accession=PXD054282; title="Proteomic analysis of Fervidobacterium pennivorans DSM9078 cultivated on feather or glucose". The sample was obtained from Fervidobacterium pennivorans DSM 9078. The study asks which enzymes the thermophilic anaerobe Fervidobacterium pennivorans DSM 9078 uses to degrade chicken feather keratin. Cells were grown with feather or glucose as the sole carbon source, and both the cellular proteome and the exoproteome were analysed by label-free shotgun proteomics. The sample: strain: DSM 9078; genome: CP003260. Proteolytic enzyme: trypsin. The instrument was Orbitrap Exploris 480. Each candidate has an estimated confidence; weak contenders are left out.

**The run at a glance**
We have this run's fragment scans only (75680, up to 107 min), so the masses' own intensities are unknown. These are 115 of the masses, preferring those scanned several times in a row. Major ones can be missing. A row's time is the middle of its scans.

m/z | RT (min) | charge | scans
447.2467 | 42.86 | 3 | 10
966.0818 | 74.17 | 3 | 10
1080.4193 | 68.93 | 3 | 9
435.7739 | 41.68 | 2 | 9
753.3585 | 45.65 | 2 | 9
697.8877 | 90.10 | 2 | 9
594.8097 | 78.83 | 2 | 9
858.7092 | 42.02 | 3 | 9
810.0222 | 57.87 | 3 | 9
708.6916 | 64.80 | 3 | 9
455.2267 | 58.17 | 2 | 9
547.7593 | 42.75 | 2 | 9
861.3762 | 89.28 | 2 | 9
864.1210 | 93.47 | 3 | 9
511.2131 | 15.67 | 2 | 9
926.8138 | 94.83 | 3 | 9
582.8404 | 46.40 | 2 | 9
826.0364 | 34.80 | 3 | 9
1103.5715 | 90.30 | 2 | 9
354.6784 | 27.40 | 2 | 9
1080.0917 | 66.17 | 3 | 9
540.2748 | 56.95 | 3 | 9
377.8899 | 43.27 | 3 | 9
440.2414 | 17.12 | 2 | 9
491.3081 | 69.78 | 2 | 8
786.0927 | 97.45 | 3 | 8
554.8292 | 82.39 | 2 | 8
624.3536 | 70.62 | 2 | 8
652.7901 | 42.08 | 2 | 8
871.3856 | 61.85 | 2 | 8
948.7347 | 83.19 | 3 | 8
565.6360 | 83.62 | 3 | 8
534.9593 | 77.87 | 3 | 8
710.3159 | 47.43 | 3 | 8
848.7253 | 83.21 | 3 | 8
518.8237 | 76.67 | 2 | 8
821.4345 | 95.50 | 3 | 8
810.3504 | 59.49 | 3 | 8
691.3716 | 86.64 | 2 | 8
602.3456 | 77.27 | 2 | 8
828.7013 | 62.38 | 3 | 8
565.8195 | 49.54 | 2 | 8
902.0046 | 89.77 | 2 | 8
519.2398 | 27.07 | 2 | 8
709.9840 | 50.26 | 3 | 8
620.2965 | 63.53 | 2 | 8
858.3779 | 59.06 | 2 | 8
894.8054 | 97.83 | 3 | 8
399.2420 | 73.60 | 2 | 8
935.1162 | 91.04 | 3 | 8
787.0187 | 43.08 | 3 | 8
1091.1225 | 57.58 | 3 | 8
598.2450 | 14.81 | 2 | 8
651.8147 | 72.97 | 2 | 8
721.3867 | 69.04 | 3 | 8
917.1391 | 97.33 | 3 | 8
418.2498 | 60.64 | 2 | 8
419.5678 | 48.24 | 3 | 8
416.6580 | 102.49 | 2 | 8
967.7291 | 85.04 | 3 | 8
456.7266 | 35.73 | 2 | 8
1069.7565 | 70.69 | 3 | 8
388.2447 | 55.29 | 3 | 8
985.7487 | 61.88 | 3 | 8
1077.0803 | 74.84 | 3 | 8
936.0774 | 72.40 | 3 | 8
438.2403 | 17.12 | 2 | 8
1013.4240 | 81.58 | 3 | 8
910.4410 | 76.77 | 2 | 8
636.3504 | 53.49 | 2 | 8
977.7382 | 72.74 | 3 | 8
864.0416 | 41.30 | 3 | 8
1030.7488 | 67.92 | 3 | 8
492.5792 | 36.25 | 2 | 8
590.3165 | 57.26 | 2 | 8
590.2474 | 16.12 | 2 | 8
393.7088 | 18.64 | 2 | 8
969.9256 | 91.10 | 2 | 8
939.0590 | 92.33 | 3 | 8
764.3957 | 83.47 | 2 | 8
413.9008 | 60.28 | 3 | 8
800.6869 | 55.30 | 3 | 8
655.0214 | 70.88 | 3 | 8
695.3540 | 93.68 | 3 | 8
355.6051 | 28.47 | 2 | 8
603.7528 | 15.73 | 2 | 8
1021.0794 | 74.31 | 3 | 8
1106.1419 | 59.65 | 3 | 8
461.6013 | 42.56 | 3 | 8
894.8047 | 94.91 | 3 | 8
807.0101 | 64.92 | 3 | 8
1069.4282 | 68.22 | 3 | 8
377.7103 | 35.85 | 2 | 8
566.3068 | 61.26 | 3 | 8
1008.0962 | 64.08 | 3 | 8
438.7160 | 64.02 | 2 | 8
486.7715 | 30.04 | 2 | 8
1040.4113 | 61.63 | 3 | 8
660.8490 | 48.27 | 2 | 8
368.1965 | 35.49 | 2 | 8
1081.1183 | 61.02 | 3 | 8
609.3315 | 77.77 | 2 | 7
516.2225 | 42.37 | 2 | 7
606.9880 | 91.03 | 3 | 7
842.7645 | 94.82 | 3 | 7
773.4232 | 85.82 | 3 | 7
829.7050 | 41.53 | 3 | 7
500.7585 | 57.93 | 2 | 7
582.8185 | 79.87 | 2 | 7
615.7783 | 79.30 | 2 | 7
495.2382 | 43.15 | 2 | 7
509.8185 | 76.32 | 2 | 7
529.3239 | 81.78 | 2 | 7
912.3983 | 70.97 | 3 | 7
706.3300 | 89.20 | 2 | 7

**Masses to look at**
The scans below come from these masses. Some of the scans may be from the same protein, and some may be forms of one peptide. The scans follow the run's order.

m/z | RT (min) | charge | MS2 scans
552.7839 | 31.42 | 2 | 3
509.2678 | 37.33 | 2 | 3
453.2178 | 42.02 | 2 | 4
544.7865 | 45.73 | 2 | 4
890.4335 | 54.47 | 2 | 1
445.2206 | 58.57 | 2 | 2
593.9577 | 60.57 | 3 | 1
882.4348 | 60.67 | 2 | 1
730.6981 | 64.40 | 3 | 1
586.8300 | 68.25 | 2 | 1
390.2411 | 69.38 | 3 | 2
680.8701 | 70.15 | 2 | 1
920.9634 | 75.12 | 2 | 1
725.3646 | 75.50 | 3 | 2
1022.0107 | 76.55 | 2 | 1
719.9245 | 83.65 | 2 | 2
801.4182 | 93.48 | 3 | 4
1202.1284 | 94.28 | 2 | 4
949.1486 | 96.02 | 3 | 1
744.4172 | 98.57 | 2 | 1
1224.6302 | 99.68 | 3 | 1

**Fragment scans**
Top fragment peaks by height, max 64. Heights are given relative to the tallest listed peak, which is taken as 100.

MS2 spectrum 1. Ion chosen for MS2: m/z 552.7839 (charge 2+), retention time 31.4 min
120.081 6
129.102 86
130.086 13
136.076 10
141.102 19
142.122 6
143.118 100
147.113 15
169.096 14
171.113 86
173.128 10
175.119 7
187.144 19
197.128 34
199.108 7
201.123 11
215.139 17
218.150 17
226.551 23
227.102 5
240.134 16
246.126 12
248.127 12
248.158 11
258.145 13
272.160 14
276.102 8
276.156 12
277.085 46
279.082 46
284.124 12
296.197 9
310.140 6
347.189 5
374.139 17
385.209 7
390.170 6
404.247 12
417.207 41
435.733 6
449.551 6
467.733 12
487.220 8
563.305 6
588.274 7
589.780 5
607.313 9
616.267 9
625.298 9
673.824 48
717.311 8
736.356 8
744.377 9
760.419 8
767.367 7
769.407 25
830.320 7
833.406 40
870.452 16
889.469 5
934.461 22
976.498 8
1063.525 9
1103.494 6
Putative peptide: AVTPEM[Oxidation]IEKA (very high, 99%)
Source protein: Serine-pyruvate aminotransferase/archaeal aspartate aminotransferase (Ferpe_0342, H9UAE0)
Peak annotations: {"a2": 143.118, "b2": 171.113, "y2-NH3": 201.123, "y2": 218.150, "b3": 272.160, "y3": 347.189, "internal PEM[Oxidation]": 374.139, "y7-CH4SO^2+": 385.209, "internal EM[Oxidation]I": 390.170, "y7^2+": 417.207, "y8-CH4SO^2+": 435.733, "y8^2+": 467.733, "internal PEM[Oxidation]I": 487.220, "y5": 607.313, "internal PEM[Oxidation]IE": 616.267, "y6": 736.356, "y7-CH4SO": 769.407, "y7": 833.406, "y8-CH4SO": 870.452, "y8": 934.461}

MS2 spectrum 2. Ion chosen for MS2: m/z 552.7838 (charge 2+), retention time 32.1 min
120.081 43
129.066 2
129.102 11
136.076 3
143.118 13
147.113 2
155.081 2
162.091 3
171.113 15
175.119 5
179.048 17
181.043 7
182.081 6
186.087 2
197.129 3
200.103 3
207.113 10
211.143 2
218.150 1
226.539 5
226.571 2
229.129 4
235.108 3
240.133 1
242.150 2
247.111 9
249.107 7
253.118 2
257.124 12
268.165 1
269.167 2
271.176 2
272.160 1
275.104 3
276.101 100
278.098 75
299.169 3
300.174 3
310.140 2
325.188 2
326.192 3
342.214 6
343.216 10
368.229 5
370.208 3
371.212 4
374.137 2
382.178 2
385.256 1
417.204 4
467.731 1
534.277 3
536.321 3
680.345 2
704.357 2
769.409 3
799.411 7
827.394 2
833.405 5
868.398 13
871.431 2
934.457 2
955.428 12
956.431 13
Same neutral mass and time as scan 1, whose b2, b3, y2, y7, y7^2+, y8 and y8^2+ recur. So this is probably the same peptide, though this scan can't settle it alone.
Putative peptide: none found

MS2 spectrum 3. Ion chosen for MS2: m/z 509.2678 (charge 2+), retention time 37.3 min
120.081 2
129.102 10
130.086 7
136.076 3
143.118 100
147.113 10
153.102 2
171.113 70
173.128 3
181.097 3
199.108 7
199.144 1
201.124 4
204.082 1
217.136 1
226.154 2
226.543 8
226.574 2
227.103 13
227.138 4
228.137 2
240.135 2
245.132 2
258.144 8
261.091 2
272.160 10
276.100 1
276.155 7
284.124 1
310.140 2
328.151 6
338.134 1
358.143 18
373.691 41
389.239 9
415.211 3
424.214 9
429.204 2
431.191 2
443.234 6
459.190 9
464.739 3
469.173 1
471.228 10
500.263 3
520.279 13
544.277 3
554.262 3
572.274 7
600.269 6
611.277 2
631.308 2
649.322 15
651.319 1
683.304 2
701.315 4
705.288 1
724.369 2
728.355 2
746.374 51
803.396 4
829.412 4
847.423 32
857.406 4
Against scan 1, the neutral mass is about 87.03 Da lighter. Recurring here: scan 1's b2 and b3. Moved by the same mass, divided by the ion's charge: that scan's y5 to 520.279 (y4 here), y6 to 649.322 (y5 here), y7 to 746.374 (y6 here), y7^2+ to 373.691 (y6^2+ here), y8 to 847.423 (y7 here).
Putative peptide: AVTPEMIEK (very high, 99%)
Source protein: Serine-pyruvate aminotransferase/archaeal aspartate aminotransferase (Ferpe_0342, H9UAE0)
Peak annotations: {"y1-H2O": 129.102, "y1-NH3": 130.086, "a2": 143.118, "y1": 147.113, "b2-H2O": 153.102, "b2": 171.113, "internal VT-CO": 173.128, "internal TP-H2O": 181.097, "internal TP": 199.108, "internal VT": 201.124, "internal MI-CO": 217.136, "internal PE": 227.103, "internal MI": 245.132, "y2-H2O": 258.144, "internal EM": 261.091, "b3": 272.160, "y2": 276.155, "internal TPE-H2O": 310.140, "internal TPE": 328.151, "internal PEM": 358.143, "y6^2+": 373.691, "y3": 389.239, "y7-H2O^2+": 415.211, "y7^2+": 424.214, "internal TPEM": 459.190, "y8-H2O^2+": 464.739, "internal PEMI": 471.228, "p-H2O^2+": 500.263, "y4": 520.279, "internal PEMIE": 600.269, "y5-H2O": 631.308, "y5": 649.322, "b7-H2O": 724.369, "y6": 746.374, "y7-H2O": 829.412, "y7": 847.423}

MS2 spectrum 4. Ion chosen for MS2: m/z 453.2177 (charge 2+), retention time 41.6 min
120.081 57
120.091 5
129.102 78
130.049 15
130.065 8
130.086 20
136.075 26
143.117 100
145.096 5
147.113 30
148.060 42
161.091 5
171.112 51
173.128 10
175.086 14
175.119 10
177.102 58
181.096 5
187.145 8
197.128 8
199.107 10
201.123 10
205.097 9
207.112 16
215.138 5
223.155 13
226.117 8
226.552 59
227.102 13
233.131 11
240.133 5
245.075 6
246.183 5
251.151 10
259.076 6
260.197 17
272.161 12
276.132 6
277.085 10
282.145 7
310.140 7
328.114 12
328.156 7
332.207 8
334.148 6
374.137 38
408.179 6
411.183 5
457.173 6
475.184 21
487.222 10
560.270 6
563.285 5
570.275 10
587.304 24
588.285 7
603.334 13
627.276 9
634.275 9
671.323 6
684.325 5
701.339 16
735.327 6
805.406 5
Compared with scan 1, this peptide measures about 199.13 Da lighter. Recurring here: that scan's b2 and b3. Moved by the same mass: scan 1's y3 to 148.060 (y1 here), y5 to 408.179 (y3 here), y7 to 634.275 (y5 here), y8 to 735.327 (y6 here).
Putative peptide: AVTPEM[Oxidation]IE (high, 95%)
Source protein: Serine-pyruvate aminotransferase/archaeal aspartate aminotransferase (Ferpe_0342, H9UAE0)
Peak annotations: {"y1-H2O": 130.049, "a2": 143.117, "y1": 148.060, "b2": 171.112, "b3": 272.161, "internal PEM[Oxidation]": 374.137, "y3": 408.179, "internal TPEM[Oxidation]": 475.184, "internal PEM[Oxidation]I": 487.222, "y5-CH4SO": 570.275, "b6-H2O": 627.276, "y5": 634.275, "y6-CH4SO": 671.323, "y6": 735.327}

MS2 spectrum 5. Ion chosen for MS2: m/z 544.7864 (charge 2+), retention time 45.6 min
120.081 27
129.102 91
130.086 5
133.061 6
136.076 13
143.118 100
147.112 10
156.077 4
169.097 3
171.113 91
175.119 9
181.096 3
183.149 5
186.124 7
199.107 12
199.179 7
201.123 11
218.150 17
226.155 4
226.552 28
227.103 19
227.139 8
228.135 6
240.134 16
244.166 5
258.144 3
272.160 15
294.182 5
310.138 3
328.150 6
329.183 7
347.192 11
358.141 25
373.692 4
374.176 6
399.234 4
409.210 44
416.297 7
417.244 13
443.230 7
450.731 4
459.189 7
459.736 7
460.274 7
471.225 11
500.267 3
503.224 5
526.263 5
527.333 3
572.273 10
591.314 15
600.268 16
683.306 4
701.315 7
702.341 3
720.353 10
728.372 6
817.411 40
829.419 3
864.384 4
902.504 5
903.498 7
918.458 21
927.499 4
Against scan 1, this peptide measures about 16.00 Da lighter. The peaks in common include that scan's b2, b3, y2 and y3. Moved by the same mass, divided by the ion's charge: that scan's y5 to 591.314, y6 to 720.353, y7 to 817.411, y7^2+ to 409.210, y8 to 918.458.
Putative peptide: AVTPEMIEKA (very high, 99%)
Source protein: Serine-pyruvate aminotransferase/archaeal aspartate aminotransferase (Ferpe_0342, H9UAE0)
Peak annotations: {"a2": 143.118, "b2": 171.113, "internal TP-H2O": 181.096, "internal TP": 199.107, "y2-NH3": 201.123, "y2": 218.150, "internal PE": 227.103, "internal EK-H2O": 240.134, "a3": 244.166, "internal EK": 258.144, "b3": 272.160, "internal TPE-H2O": 310.138, "internal TPE": 328.150, "y3-H2O": 329.183, "y3": 347.192, "internal PEM": 358.141, "internal EMI": 374.176, "y7^2+": 409.210, "y8-H2O^2+": 450.731, "internal TPEM": 459.189, "y8^2+": 459.736, "y4": 460.274, "internal PEMI": 471.225, "b9^2+": 500.267, "y5": 591.314, "internal PEMIE": 600.268, "y6": 720.353, "y7": 817.411, "y8": 918.458}

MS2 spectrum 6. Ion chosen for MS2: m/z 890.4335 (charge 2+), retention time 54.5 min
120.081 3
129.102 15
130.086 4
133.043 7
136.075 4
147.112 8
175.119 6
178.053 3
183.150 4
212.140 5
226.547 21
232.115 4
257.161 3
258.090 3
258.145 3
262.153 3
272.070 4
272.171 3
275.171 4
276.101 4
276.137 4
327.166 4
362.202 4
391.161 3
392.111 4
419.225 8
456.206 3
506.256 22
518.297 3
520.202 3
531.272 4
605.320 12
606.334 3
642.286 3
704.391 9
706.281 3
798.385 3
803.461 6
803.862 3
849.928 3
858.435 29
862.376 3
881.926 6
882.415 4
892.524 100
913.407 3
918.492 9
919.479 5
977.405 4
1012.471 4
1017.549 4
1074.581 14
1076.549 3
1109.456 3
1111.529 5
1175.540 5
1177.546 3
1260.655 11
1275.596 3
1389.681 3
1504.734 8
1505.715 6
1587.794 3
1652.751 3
Putative peptide: KM[Oxidation]DEWGVDVVVSGSQK (very high, 99%)
Source protein: Serine-pyruvate aminotransferase/archaeal aspartate aminotransferase (Ferpe_0342, H9UAE0)
Peak annotations: {"y1-H2O": 129.102, "y1-NH3": 130.086, "y1": 147.112, "b2-CH4SO": 212.140, "y2-H2O": 257.161, "y2-NH3": 258.145, "y2": 275.171, "b2": 276.137, "b3-CH4SO": 327.166, "y3": 362.202, "b3": 391.161, "internal M[Oxidation]DE": 392.111, "y4": 419.225, "b4-CH4SO": 456.206, "y5": 506.256, "b4": 520.202, "y6": 605.320, "b5-CH4SO": 642.286, "y7": 704.391, "b5": 706.281, "y8": 803.461, "p-CH4SO^2+": 858.435, "b7": 862.376, "p-NH3^2+": 881.926, "b8-CH4SO": 913.407, "y9": 918.492, "b8": 977.405, "b9-CH4SO": 1012.471, "y10": 1017.549, "y11": 1074.581, "b10": 1175.540, "y12": 1260.655, "y13": 1389.681, "y14": 1504.734, "b14": 1505.715}

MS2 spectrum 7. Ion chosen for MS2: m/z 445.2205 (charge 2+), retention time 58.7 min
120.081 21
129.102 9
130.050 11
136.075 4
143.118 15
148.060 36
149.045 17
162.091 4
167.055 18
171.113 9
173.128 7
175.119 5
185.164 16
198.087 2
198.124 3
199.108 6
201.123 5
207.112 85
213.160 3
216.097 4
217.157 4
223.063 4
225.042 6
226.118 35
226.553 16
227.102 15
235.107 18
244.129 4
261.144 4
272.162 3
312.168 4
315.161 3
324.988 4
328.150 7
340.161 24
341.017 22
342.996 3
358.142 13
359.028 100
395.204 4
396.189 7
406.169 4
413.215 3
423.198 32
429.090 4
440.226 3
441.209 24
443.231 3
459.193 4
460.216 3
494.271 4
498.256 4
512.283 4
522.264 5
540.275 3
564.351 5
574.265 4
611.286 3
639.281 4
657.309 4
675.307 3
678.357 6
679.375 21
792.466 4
Compared with scan 4, this peptide measures about 15.99 Da lighter. Shared peaks include that scan's b2, b3 and y1.
Putative peptide: AVTPEMIE (low, 60%)
Source protein: Serine-pyruvate aminotransferase/archaeal aspartate aminotransferase (Ferpe_0342, H9UAE0), if the peptide is right
Peak annotations: {"y1-H2O": 130.050, "a2": 143.118, "y1": 148.060, "b2": 171.113, "y2": 261.144, "b3": 272.162, "b5": 498.256, "b6-H2O": 611.286}

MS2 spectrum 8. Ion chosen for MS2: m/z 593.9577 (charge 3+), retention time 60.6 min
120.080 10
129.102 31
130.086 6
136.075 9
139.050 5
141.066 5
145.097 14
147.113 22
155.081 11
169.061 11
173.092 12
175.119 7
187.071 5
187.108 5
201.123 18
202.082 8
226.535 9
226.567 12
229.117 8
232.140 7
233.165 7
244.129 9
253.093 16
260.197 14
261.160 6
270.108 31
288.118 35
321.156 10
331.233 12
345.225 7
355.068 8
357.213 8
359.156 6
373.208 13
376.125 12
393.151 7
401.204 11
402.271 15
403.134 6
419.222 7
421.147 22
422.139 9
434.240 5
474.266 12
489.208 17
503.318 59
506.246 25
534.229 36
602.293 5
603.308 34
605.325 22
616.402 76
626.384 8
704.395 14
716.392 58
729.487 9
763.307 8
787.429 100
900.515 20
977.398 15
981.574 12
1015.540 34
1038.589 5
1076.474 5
The same neutral mass as scan 6, at another charge, but 6 min later. Shared peaks include that scan's b8, y1, y4, y6 and y7.
Putative peptide: KM[Oxidation]DEWGVDVVVSGSQK (low, 60%); else KMDEW[Oxidation]GVDVVVSGSQK (very low, 25%)
These differ only in where the modification sits.
Source protein: Serine-pyruvate aminotransferase/archaeal aspartate aminotransferase (Ferpe_0342, H9UAE0)
Peak annotations (first sequence): {"y1-H2O": 129.102, "y1-NH3": 130.086, "y1": 147.113, "y3-NH3^2+": 173.092, "y4": 419.222, "b8^2+": 489.208, "y6": 605.325, "y7": 704.395, "b6": 763.307, "b8": 977.398, "b9": 1076.474}

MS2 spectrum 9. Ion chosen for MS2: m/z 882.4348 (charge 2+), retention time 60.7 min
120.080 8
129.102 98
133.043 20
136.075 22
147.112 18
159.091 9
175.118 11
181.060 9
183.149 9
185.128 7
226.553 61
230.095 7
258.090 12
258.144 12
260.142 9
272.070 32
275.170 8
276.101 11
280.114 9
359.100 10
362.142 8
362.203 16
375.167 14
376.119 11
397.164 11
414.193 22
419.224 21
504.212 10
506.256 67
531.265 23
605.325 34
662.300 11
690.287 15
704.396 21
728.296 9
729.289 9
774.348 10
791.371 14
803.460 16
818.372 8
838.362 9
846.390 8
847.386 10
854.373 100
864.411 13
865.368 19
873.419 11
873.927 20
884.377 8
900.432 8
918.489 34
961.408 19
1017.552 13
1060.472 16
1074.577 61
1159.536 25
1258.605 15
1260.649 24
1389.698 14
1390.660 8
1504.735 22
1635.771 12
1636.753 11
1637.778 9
Compared with scan 6, the neutral mass is about 16.00 Da lighter. The peaks in common include scan 6's y7, y8, y9, y10, y11, y12, y13 and y14. Moved by the same mass: that scan's b2 to 260.142, b3 to 375.167, b4 to 504.212, b5 to 690.287, b7 to 846.390.
Putative peptide: KMDEWGVDVVVSGSQK (very high, 99%)
Source protein: Serine-pyruvate aminotransferase/archaeal aspartate aminotransferase (Ferpe_0342, H9UAE0)
Peak annotations: {"y1-H2O": 129.102, "y1": 147.112, "imm(W)": 159.091, "y2-NH3": 258.144, "b2": 260.142, "y2": 275.170, "y3": 362.203, "b3": 375.167, "internal MDE": 376.119, "y4": 419.224, "b4": 504.212, "y5": 506.256, "y6": 605.325, "a5": 662.300, "b5": 690.287, "y7": 704.396, "b6-H2O": 729.289, "y8": 803.460, "y15^2+": 818.372, "b7": 846.390, "p-H2O^2+": 873.419, "p-NH3^2+": 873.927, "y9": 918.489, "b8": 961.408, "y10": 1017.552, "b9": 1060.472, "y11": 1074.577, "b10": 1159.536, "b11": 1258.605, "y12": 1260.649, "y13": 1389.698, "y14": 1504.735, "y15": 1635.771}

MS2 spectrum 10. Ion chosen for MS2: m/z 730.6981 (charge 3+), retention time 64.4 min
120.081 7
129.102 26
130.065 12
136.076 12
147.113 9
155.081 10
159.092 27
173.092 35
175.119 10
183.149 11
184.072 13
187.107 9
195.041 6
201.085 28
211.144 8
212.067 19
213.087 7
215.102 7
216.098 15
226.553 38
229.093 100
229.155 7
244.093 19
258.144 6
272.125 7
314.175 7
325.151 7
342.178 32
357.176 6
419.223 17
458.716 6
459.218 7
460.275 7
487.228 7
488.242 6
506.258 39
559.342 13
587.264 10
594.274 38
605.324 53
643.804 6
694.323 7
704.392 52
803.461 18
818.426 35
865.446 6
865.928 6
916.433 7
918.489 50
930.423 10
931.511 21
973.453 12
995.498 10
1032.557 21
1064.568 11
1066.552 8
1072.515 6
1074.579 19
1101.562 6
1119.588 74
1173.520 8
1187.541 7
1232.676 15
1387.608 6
Compared with scan 6, this peptide measures about 410.22 Da heavier. The peaks in common include that scan's y1, y4, y5, y6, y7, y8, y9 and y11. Shifted by that mass: scan 6's b4 to 930.423 (b8 here), b8 to 1387.608 (b12 here).
Putative peptide: AEPLKM[Oxidation]DEWGVDVVVSGSQK (high, 95%)
Source protein: Serine-pyruvate aminotransferase/archaeal aspartate aminotransferase (Ferpe_0342, H9UAE0)
Peak annotations: {"y1-H2O": 129.102, "y1": 147.113, "imm(W)": 159.092, "a2": 173.092, "b2": 201.085, "y2-NH3": 258.144, "internal GVD": 272.125, "y4": 419.223, "y5-H2O": 488.242, "y5": 506.258, "b10^2+": 587.264, "y6": 605.324, "y7": 704.392, "y8": 803.461, "y9": 918.489, "b8": 930.423, "y18^2+": 995.498, "y11": 1074.579, "b10": 1173.520, "b12": 1387.608}

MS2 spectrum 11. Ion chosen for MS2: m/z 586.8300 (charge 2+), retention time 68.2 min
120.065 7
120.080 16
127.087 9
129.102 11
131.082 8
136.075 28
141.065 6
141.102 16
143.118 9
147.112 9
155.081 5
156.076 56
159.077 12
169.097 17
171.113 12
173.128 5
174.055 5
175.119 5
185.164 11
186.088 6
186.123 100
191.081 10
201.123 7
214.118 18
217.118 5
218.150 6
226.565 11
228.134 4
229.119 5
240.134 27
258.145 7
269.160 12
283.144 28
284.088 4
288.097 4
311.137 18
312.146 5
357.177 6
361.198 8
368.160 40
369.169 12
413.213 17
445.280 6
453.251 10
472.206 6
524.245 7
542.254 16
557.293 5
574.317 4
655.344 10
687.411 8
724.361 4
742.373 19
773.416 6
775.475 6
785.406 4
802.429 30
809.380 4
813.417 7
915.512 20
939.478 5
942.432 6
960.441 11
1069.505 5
Putative peptide: GTVIDLENIAK (very high, 99%)
Source protein: Serine-pyruvate aminotransferase/archaeal aspartate aminotransferase (Ferpe_0342, H9UAE0)
Peak annotations: {"y1-H2O": 129.102, "a2": 131.082, "b2-H2O": 141.065, "y1": 147.112, "b2": 159.077, "y2-NH3": 201.123, "y2": 218.150, "b3-H2O": 240.134, "b3": 258.145, "y4": 445.280, "y5-NH3": 557.293, "y5": 574.317, "y7-NH3": 785.406, "y7": 802.429, "y8": 915.512}

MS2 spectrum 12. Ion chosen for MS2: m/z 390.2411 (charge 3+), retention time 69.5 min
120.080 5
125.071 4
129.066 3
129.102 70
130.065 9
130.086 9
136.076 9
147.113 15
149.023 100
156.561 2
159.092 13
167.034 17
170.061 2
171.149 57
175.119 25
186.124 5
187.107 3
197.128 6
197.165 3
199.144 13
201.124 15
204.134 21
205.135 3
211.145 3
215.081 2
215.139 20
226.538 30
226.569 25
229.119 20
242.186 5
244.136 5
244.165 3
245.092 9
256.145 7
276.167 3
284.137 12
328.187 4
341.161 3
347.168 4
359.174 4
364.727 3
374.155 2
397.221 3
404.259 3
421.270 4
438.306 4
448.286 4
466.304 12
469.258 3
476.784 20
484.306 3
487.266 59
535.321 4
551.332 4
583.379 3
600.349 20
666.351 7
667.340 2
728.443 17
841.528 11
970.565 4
Putative peptide: VVEIKLPWGK (very high, 99%)
Source protein: Serine-pyruvate aminotransferase/archaeal aspartate aminotransferase (Ferpe_0342, H9UAE0)
Peak annotations: {"y1-H2O": 129.102, "y1-NH3": 130.086, "y1": 147.113, "imm(W)": 159.092, "a2": 171.149, "y2-H2O": 186.124, "y2-NH3": 187.107, "b2": 199.144, "y2": 204.134, "y4^2+": 244.136, "b3": 328.187, "internal PWG": 341.161, "y6^2+": 364.727, "internal LPW": 397.221, "y7^2+": 421.270, "y4-H2O": 469.258, "y8-H2O^2+": 476.784, "y4": 487.266, "y9^2+": 535.321, "y5": 600.349, "y6": 728.443, "y7": 841.528, "y8": 970.565}

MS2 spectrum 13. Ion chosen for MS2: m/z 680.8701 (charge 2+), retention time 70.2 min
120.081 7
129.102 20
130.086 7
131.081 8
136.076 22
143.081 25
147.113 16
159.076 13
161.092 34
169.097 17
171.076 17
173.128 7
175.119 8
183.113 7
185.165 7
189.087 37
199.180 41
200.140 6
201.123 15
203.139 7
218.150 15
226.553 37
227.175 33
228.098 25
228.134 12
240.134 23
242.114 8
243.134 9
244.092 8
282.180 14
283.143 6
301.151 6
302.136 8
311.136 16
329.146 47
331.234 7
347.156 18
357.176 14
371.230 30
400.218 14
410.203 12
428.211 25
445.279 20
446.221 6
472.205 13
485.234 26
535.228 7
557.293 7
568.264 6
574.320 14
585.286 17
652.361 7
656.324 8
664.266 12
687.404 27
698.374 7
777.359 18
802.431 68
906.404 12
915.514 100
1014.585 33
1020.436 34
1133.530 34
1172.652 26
Compared with scan 11, the neutral mass is about 188.08 Da heavier. Recurring here: scan 11's y1, y2, y4, y5, y7 and y8. Shifted by that mass: scan 11's b2 to 347.156 (b4 here), b3 to 446.221 (b5 here).
Putative peptide: STGTVIDLENIAK (very high, 99%)
Source protein: Serine-pyruvate aminotransferase/archaeal aspartate aminotransferase (Ferpe_0342, H9UAE0)
Peak annotations: {"y1-H2O": 129.102, "y1-NH3": 130.086, "internal TG-CO": 131.081, "y1": 147.113, "internal TG": 159.076, "a2": 161.092, "b2-H2O": 171.076, "b2": 189.087, "y2-H2O": 200.140, "y2-NH3": 201.123, "y2": 218.150, "b3-H2O": 228.098, "internal NI": 228.134, "internal LE": 243.134, "internal EN": 244.092, "b4-H2O": 329.146, "y3": 331.234, "b4": 347.156, "internal LEN": 357.176, "internal GTVI": 371.230, "b5-H2O": 428.211, "y4": 445.279, "b5": 446.221, "internal DLEN": 472.205, "y5-NH3": 557.293, "y5": 574.320, "b7-H2O": 656.324, "y6": 687.404, "y7": 802.431, "y8": 915.514, "y9": 1014.585, "y11": 1172.652}

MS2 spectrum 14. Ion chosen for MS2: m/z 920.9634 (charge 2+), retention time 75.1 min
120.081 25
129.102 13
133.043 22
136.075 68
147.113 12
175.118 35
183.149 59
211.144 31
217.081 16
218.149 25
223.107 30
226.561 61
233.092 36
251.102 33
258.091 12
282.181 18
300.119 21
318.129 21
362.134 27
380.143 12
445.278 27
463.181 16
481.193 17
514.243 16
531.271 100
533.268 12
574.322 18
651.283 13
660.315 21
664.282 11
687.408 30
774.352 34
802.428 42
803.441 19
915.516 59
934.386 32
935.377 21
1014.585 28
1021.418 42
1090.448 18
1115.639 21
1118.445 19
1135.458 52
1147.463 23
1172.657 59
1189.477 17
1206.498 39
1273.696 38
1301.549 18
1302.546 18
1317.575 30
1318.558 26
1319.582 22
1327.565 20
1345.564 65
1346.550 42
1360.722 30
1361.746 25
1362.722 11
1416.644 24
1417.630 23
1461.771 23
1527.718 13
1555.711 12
Compared with scan 13, this peptide measures about 480.19 Da heavier. Recurring here: scan 13's y2, y4, y5, y6, y7, y8, y9 and y11.
Putative peptide: YSETSTGTVIDLENIAK (very high, 99%)
Source protein: Serine-pyruvate aminotransferase/archaeal aspartate aminotransferase (Ferpe_0342, H9UAE0)
Peak annotations: {"y1-H2O": 129.102, "imm(Y)": 136.075, "y1": 147.113, "y2": 218.149, "a2": 223.107, "b2-H2O": 233.092, "b2": 251.102, "internal SET-H2O": 300.119, "internal SET": 318.129, "b3-H2O": 362.134, "b3": 380.143, "y4": 445.278, "b4-H2O": 463.181, "b4": 481.193, "y5": 574.322, "y6": 687.408, "y7": 802.428, "y8": 915.516, "y9": 1014.585, "y10": 1115.639, "y11": 1172.657, "y12": 1273.696, "y13": 1360.722, "y14": 1461.771}

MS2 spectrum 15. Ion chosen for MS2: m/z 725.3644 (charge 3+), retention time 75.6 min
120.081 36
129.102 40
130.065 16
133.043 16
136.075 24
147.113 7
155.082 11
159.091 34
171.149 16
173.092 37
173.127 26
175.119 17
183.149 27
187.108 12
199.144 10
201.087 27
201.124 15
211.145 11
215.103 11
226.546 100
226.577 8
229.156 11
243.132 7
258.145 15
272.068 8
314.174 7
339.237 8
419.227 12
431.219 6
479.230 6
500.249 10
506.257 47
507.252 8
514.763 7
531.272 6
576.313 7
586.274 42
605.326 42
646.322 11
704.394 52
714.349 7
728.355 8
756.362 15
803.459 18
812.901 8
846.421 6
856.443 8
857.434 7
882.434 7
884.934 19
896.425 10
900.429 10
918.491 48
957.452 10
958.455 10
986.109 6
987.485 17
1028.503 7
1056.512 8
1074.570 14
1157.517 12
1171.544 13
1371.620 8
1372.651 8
Relative to scan 10, this peptide measures about 16.00 Da lighter. The peaks in common include scan 10's y1, y4, y5, y6, y7, y8, y9 and y11. Shifted by that mass: scan 10's b10 to 1157.517, b12 to 1371.620.
Putative peptide: AEPLKMDEWGVDVVVSGSQK (very high, 99%)
Source protein: Serine-pyruvate aminotransferase/archaeal aspartate aminotransferase (Ferpe_0342, H9UAE0)
Peak annotations: {"y1-H2O": 129.102, "y1": 147.113, "imm(W)": 159.091, "a2": 173.092, "b2": 201.087, "y2-NH3": 258.145, "internal VDV": 314.174, "internal PLK": 339.237, "y4": 419.227, "y5": 506.257, "y6": 605.326, "y7": 704.394, "internal PLKMDE": 714.349, "y8": 803.459, "y16^2+": 882.434, "b8-H2O": 896.425, "y9": 918.491, "y11": 1074.570, "b10": 1157.517, "b12": 1371.620}

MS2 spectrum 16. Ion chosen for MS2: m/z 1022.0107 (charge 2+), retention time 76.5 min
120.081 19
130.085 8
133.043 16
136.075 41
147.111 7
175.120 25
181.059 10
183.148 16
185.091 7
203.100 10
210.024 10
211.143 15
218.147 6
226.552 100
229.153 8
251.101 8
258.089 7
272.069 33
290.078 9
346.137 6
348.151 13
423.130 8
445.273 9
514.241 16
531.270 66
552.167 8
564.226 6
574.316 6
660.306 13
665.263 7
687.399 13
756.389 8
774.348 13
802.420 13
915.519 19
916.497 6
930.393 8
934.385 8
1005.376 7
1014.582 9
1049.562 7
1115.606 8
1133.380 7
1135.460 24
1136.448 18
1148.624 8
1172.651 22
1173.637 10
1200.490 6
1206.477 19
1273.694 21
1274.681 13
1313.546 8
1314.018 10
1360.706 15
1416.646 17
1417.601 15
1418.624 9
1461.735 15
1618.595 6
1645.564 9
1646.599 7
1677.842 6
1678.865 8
Against scan 14, this peptide measures about 202.09 Da heavier. The peaks in common include scan 14's y5, y6, y7, y8, y9, y11, y12 and y13.
Putative peptide: TTYSETSTGTVIDLENIAK (very high, 99%)
Source protein: Serine-pyruvate aminotransferase/archaeal aspartate aminotransferase (Ferpe_0342, H9UAE0)
Peak annotations: {"y1-NH3": 130.085, "imm(Y)": 136.075, "y1": 147.111, "b2-H2O": 185.091, "b2": 203.100, "y2": 218.147, "b3-H2O": 348.151, "y4": 445.273, "b5-H2O": 564.226, "y5": 574.316, "b6-H2O": 665.263, "y6": 687.399, "y7": 802.420, "y8": 915.519, "y9": 1014.582, "y10": 1115.606, "y11": 1172.651, "y12": 1273.694, "y13": 1360.706, "y16": 1677.842}

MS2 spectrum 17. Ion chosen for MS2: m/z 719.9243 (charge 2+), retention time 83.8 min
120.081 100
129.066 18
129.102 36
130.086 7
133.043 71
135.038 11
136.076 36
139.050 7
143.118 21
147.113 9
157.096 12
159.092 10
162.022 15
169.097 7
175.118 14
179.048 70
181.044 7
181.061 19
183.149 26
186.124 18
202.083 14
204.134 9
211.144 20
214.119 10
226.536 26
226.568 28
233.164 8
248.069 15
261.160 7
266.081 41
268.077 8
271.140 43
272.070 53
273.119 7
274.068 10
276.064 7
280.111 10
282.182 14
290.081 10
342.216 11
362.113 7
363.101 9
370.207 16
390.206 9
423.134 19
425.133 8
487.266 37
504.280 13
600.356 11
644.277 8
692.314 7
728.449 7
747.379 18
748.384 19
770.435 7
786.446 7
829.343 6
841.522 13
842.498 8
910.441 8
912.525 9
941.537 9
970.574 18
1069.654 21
Relative to scan 12, this peptide measures about 270.13 Da heavier. Shared peaks include that scan's y1, y2, y4, y5, y6, y7 and y8.
Putative peptide: GVNVVEIKLPWGK (very high, 99%)
Source protein: Serine-pyruvate aminotransferase/archaeal aspartate aminotransferase (Ferpe_0342, H9UAE0)
Peak annotations: {"a2": 129.102, "y1-NH3": 130.086, "y1": 147.113, "b2": 157.096, "imm(W)": 159.092, "y2-H2O": 186.124, "y2": 204.134, "b3": 271.140, "a4": 342.216, "b4": 370.207, "y3": 390.206, "y4": 487.266, "y5": 600.356, "y6": 728.449, "y7": 841.522, "y8": 970.574, "y9": 1069.654}

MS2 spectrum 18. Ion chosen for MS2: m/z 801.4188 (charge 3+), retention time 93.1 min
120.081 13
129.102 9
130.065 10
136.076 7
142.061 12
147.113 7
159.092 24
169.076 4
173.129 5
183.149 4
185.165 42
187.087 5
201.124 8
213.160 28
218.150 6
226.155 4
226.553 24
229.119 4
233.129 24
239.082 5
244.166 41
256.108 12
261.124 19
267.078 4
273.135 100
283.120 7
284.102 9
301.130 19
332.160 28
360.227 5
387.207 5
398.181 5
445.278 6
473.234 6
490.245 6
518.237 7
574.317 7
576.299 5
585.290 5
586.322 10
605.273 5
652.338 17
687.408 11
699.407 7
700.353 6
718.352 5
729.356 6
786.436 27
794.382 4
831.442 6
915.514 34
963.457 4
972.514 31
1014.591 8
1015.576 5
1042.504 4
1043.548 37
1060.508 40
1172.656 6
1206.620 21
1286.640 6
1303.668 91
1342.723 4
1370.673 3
Against scan 16, this peptide measures about 359.23 Da heavier. Shared peaks include that scan's y1, y2, y4, y5, y6, y8, y9 and y11.
Putative peptide: VIFTTYSETSTGTVIDLENIAK (very high, 99%)
Source protein: Serine-pyruvate aminotransferase/archaeal aspartate aminotransferase (Ferpe_0342, H9UAE0)
Peak annotations: {"imm(F)": 120.081, "y1-H2O": 129.102, "imm(Y)": 136.076, "y1": 147.113, "a2": 185.165, "y2-NH3": 201.124, "b2": 213.160, "y2": 218.150, "b3": 360.227, "y4": 445.278, "y5": 574.317, "y6": 687.408, "y8": 915.514, "y9": 1014.591, "b9": 1042.504, "y11": 1172.656, "y13-H2O": 1342.723, "b13-H2O": 1370.673}
Looks chimeric with: NWPYAWSLLNDPK (2+), giving y2 244.166, b2 301.130, b3 398.181, y4 473.234, y5 586.322, y6 699.407, y7 786.436, y8 972.514, y9 1043.548, y10 1206.620, y11 1303.668

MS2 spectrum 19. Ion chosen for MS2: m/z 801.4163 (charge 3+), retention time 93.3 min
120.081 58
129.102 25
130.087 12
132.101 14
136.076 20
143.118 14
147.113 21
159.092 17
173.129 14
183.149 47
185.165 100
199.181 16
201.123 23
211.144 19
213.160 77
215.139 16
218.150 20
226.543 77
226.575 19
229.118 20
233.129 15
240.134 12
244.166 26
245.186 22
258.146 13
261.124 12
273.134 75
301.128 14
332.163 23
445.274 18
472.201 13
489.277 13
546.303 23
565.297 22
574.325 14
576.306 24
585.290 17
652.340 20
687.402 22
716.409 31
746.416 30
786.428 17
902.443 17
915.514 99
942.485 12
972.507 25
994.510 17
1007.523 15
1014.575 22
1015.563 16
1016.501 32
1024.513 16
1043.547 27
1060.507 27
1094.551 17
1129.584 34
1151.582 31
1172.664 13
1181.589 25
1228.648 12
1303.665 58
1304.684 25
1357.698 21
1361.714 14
The same precursor as scan 18 and at about the same time. Shared peaks include scan 18's b2, y1, y2, y4, y5, y6, y8 and y9.
Putative peptide: VIFTTYSETSTGTVIDLENIAK (high, 90%)
Source protein: Serine-pyruvate aminotransferase/archaeal aspartate aminotransferase (Ferpe_0342, H9UAE0)
Peak annotations: {"imm(F)": 120.081, "y1-H2O": 129.102, "y1-NH3": 130.087, "imm(Y)": 136.076, "y1": 147.113, "a2": 185.165, "y2-NH3": 201.123, "b2": 213.160, "y2": 218.150, "internal GTV-H2O": 240.134, "internal GTV": 258.146, "y4": 445.274, "internal DLEN": 472.201, "y5": 574.325, "y6": 687.402, "y8": 915.514, "y9": 1014.575}

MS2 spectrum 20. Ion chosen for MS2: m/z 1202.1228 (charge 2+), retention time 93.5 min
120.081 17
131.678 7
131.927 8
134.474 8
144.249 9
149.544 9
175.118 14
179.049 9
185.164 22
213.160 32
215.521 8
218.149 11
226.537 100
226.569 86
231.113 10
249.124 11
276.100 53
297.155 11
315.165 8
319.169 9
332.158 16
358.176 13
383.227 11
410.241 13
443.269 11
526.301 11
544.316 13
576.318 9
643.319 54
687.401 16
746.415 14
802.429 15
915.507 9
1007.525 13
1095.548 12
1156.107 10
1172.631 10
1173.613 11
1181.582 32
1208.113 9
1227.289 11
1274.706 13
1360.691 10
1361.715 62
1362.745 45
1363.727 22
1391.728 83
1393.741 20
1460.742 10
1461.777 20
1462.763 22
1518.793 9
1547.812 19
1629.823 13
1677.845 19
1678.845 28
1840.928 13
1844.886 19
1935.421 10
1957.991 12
Putative peptide: VIFTTYSETSTGTVIDLENIAK as its M+1 isotope (high, 90%)
Source protein: Serine-pyruvate aminotransferase/archaeal aspartate aminotransferase (Ferpe_0342, H9UAE0)
Peak annotations: {"imm(F)": 120.081, "a2": 185.164, "b2": 213.160, "y2": 218.149, "b4-H2O": 443.269, "b5-H2O": 544.316, "y6": 687.401, "y7": 802.429, "y8": 915.507, "y20^2+": 1095.548, "y11": 1172.631, "y14": 1461.777, "y16": 1677.845, "y16 isotope": 1678.845, "y17": 1840.928, "b18": 1957.991}

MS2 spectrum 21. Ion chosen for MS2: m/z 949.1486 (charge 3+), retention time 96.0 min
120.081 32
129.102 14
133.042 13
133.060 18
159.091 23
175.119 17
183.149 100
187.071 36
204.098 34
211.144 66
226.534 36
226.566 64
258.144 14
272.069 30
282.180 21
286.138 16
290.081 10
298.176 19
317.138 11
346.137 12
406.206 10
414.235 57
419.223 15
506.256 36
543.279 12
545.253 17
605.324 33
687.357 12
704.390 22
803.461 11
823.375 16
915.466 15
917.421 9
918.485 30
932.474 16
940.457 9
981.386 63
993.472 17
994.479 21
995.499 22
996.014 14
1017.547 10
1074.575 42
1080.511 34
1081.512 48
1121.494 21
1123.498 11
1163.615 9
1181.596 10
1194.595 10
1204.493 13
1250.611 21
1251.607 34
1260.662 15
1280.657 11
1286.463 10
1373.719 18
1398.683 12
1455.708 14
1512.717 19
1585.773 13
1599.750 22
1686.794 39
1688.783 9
Compared with scan 10, this peptide measures about 655.35 Da heavier. The peaks in common include scan 10's y4, y5, y6, y7, y8, y9, y11 and y18^2+. Moved by the same mass: that scan's b8 to 1585.773 (b15 here).
Putative peptide: DAVSGLLAEPLKM[Oxidation]DEWGVDVVVSGSQK (very high, 98%)
Source protein: Serine-pyruvate aminotransferase/archaeal aspartate aminotransferase (Ferpe_0342, H9UAE0)
Peak annotations: {"y1-H2O": 129.102, "imm(W)": 159.091, "b2": 187.071, "a3": 258.144, "b3": 286.138, "y4": 419.223, "y5": 506.256, "b6": 543.279, "y6": 605.324, "y7": 704.390, "y8": 803.461, "y9": 918.485, "y18^2+": 995.499, "y10": 1017.547, "y11": 1074.575, "y12": 1260.662, "y24^2+": 1280.657, "b15": 1585.773}

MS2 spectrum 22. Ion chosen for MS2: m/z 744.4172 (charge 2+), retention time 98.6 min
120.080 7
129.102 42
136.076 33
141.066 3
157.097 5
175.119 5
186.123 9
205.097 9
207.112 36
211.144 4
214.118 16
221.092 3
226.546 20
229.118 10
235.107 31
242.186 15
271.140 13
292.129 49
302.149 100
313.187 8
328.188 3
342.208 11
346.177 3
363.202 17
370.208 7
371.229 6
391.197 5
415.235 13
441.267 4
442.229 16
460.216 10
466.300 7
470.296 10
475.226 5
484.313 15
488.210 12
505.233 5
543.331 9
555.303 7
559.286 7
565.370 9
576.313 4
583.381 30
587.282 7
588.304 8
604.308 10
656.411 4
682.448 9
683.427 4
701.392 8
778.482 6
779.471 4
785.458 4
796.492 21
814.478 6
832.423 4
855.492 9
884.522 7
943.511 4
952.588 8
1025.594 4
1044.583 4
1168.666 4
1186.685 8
Putative peptide: AYGVNVVEIKLPW (very high, 99%)
Source protein: Serine-pyruvate aminotransferase/archaeal aspartate aminotransferase (Ferpe_0342, H9UAE0)
Peak annotations: {"internal GV-CO": 129.102, "imm(Y)": 136.076, "internal GV": 157.097, "internal VN-CO": 186.123, "y1": 205.097, "a2": 207.112, "internal LP": 211.144, "internal VN": 214.118, "internal YG": 221.092, "internal VE": 229.118, "b2": 235.107, "internal IK": 242.186, "internal GVN": 271.140, "b3": 292.129, "y2": 302.149, "internal VNV": 313.187, "internal VVE": 328.188, "a4": 363.202, "internal GVNV": 370.208, "internal EIK": 371.229, "b4": 391.197, "y3": 415.235, "internal VVEI": 441.267, "internal NVVE": 442.229, "internal VEIK": 470.296, "internal EIKL": 484.313, "b5-NH3": 488.210, "y4": 543.331, "a6": 576.313, "b6-NH3": 587.282, "b6": 604.308, "y5": 656.411, "y6": 785.458, "b8": 832.423, "y7": 884.522, "b11-H2O": 1168.666, "b11": 1186.685}

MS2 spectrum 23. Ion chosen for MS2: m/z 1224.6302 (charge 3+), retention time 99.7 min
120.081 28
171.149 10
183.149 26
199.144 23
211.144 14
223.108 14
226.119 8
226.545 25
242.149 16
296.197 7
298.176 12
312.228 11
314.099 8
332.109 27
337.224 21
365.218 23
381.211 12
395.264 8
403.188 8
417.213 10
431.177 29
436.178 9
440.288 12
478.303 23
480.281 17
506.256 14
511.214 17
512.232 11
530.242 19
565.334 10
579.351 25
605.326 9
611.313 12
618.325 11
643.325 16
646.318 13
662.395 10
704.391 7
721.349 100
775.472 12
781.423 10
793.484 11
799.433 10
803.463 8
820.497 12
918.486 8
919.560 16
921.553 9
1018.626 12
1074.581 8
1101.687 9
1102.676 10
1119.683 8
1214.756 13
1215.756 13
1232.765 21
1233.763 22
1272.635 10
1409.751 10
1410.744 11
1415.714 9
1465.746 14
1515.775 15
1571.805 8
Against scan 15, the neutral mass is about 1497.80 Da heavier. Shared peaks include scan 15's y5, y6, y7, y8, y9 and y11.
Putative peptide: DTDVVLVTDAVSGLLAEPLKMDEWGVDVVVSGSQK (high, 90%)
Source protein: Serine-pyruvate aminotransferase/archaeal aspartate aminotransferase (Ferpe_0342, H9UAE0)
Peak annotations: {"internal VVL": 312.228, "b3-H2O": 314.099, "b3": 332.109, "b4": 431.177, "y5": 506.256, "b5-H2O": 512.232, "b5": 530.242, "y6": 605.326, "b6": 643.325, "y7": 704.391, "y8": 803.463, "y9": 918.486, "y11": 1074.581, "b13": 1272.635, "y28^2+": 1465.746, "y30^2+": 1571.805}

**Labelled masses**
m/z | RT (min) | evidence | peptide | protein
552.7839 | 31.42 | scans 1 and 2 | AVTPEM[Oxidation]IEKA | Serine-pyruvate aminotransferase/archaeal aspartate aminotransferase (H9UAE0)
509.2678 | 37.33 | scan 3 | AVTPEMIEK | Serine-pyruvate aminotransferase/archaeal aspartate aminotransferase (H9UAE0)
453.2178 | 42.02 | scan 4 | AVTPEM[Oxidation]IE | Serine-pyruvate aminotransferase/archaeal aspartate aminotransferase (H9UAE0)
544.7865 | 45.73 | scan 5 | AVTPEMIEKA | Serine-pyruvate aminotransferase/archaeal aspartate aminotransferase (H9UAE0)
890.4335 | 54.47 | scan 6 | KM[Oxidation]DEWGVDVVVSGSQK | Serine-pyruvate aminotransferase/archaeal aspartate aminotransferase (H9UAE0)
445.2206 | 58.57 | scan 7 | AVTPEMIE (uncertain) | Serine-pyruvate aminotransferase/archaeal aspartate aminotransferase (H9UAE0), if the peptide is right
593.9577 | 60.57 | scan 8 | KM[Oxidation]DEWGVDVVVSGSQK (site uncertain) | Serine-pyruvate aminotransferase/archaeal aspartate aminotransferase (H9UAE0)
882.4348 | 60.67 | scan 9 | KMDEWGVDVVVSGSQK | Serine-pyruvate aminotransferase/archaeal aspartate aminotransferase (H9UAE0)
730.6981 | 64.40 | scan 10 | AEPLKM[Oxidation]DEWGVDVVVSGSQK | Serine-pyruvate aminotransferase/archaeal aspartate aminotransferase (H9UAE0)
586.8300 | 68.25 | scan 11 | GTVIDLENIAK | Serine-pyruvate aminotransferase/archaeal aspartate aminotransferase (H9UAE0)
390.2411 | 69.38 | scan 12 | VVEIKLPWGK | Serine-pyruvate aminotransferase/archaeal aspartate aminotransferase (H9UAE0)
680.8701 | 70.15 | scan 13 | STGTVIDLENIAK | Serine-pyruvate aminotransferase/archaeal aspartate aminotransferase (H9UAE0)
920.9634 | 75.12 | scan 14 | YSETSTGTVIDLENIAK | Serine-pyruvate aminotransferase/archaeal aspartate aminotransferase (H9UAE0)
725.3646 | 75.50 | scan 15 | AEPLKMDEWGVDVVVSGSQK | Serine-pyruvate aminotransferase/archaeal aspartate aminotransferase (H9UAE0)
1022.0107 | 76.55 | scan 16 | TTYSETSTGTVIDLENIAK | Serine-pyruvate aminotransferase/archaeal aspartate aminotransferase (H9UAE0)
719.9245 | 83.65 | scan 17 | GVNVVEIKLPWGK | Serine-pyruvate aminotransferase/archaeal aspartate aminotransferase (H9UAE0)
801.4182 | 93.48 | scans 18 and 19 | VIFTTYSETSTGTVIDLENIAK | Serine-pyruvate aminotransferase/archaeal aspartate aminotransferase (H9UAE0)
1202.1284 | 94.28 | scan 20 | VIFTTYSETSTGTVIDLENIAK as its M+1 isotope | Serine-pyruvate aminotransferase/archaeal aspartate aminotransferase (H9UAE0)
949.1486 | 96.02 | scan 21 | DAVSGLLAEPLKM[Oxidation]DEWGVDVVVSGSQK | Serine-pyruvate aminotransferase/archaeal aspartate aminotransferase (H9UAE0)
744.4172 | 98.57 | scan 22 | AYGVNVVEIKLPW | Serine-pyruvate aminotransferase/archaeal aspartate aminotransferase (H9UAE0)
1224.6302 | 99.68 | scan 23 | DTDVVLVTDAVSGLLAEPLKMDEWGVDVVVSGSQK | Serine-pyruvate aminotransferase/archaeal aspartate aminotransferase (H9UAE0)

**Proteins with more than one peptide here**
- Scans 1, 3, 4, 5, 6, 8, 9, 10, 11, 12, 13, 14, 15, 16, 17, 18, 19, 20, 21, 22 and 23: 15 peptides of Serine-pyruvate aminotransferase/archaeal aspartate aminotransferase (Ferpe_0342, H9UAE0). These scans cover residues 99-123, 132-153 and 157-191 of its 380 residues. Scan 7 may belong here too.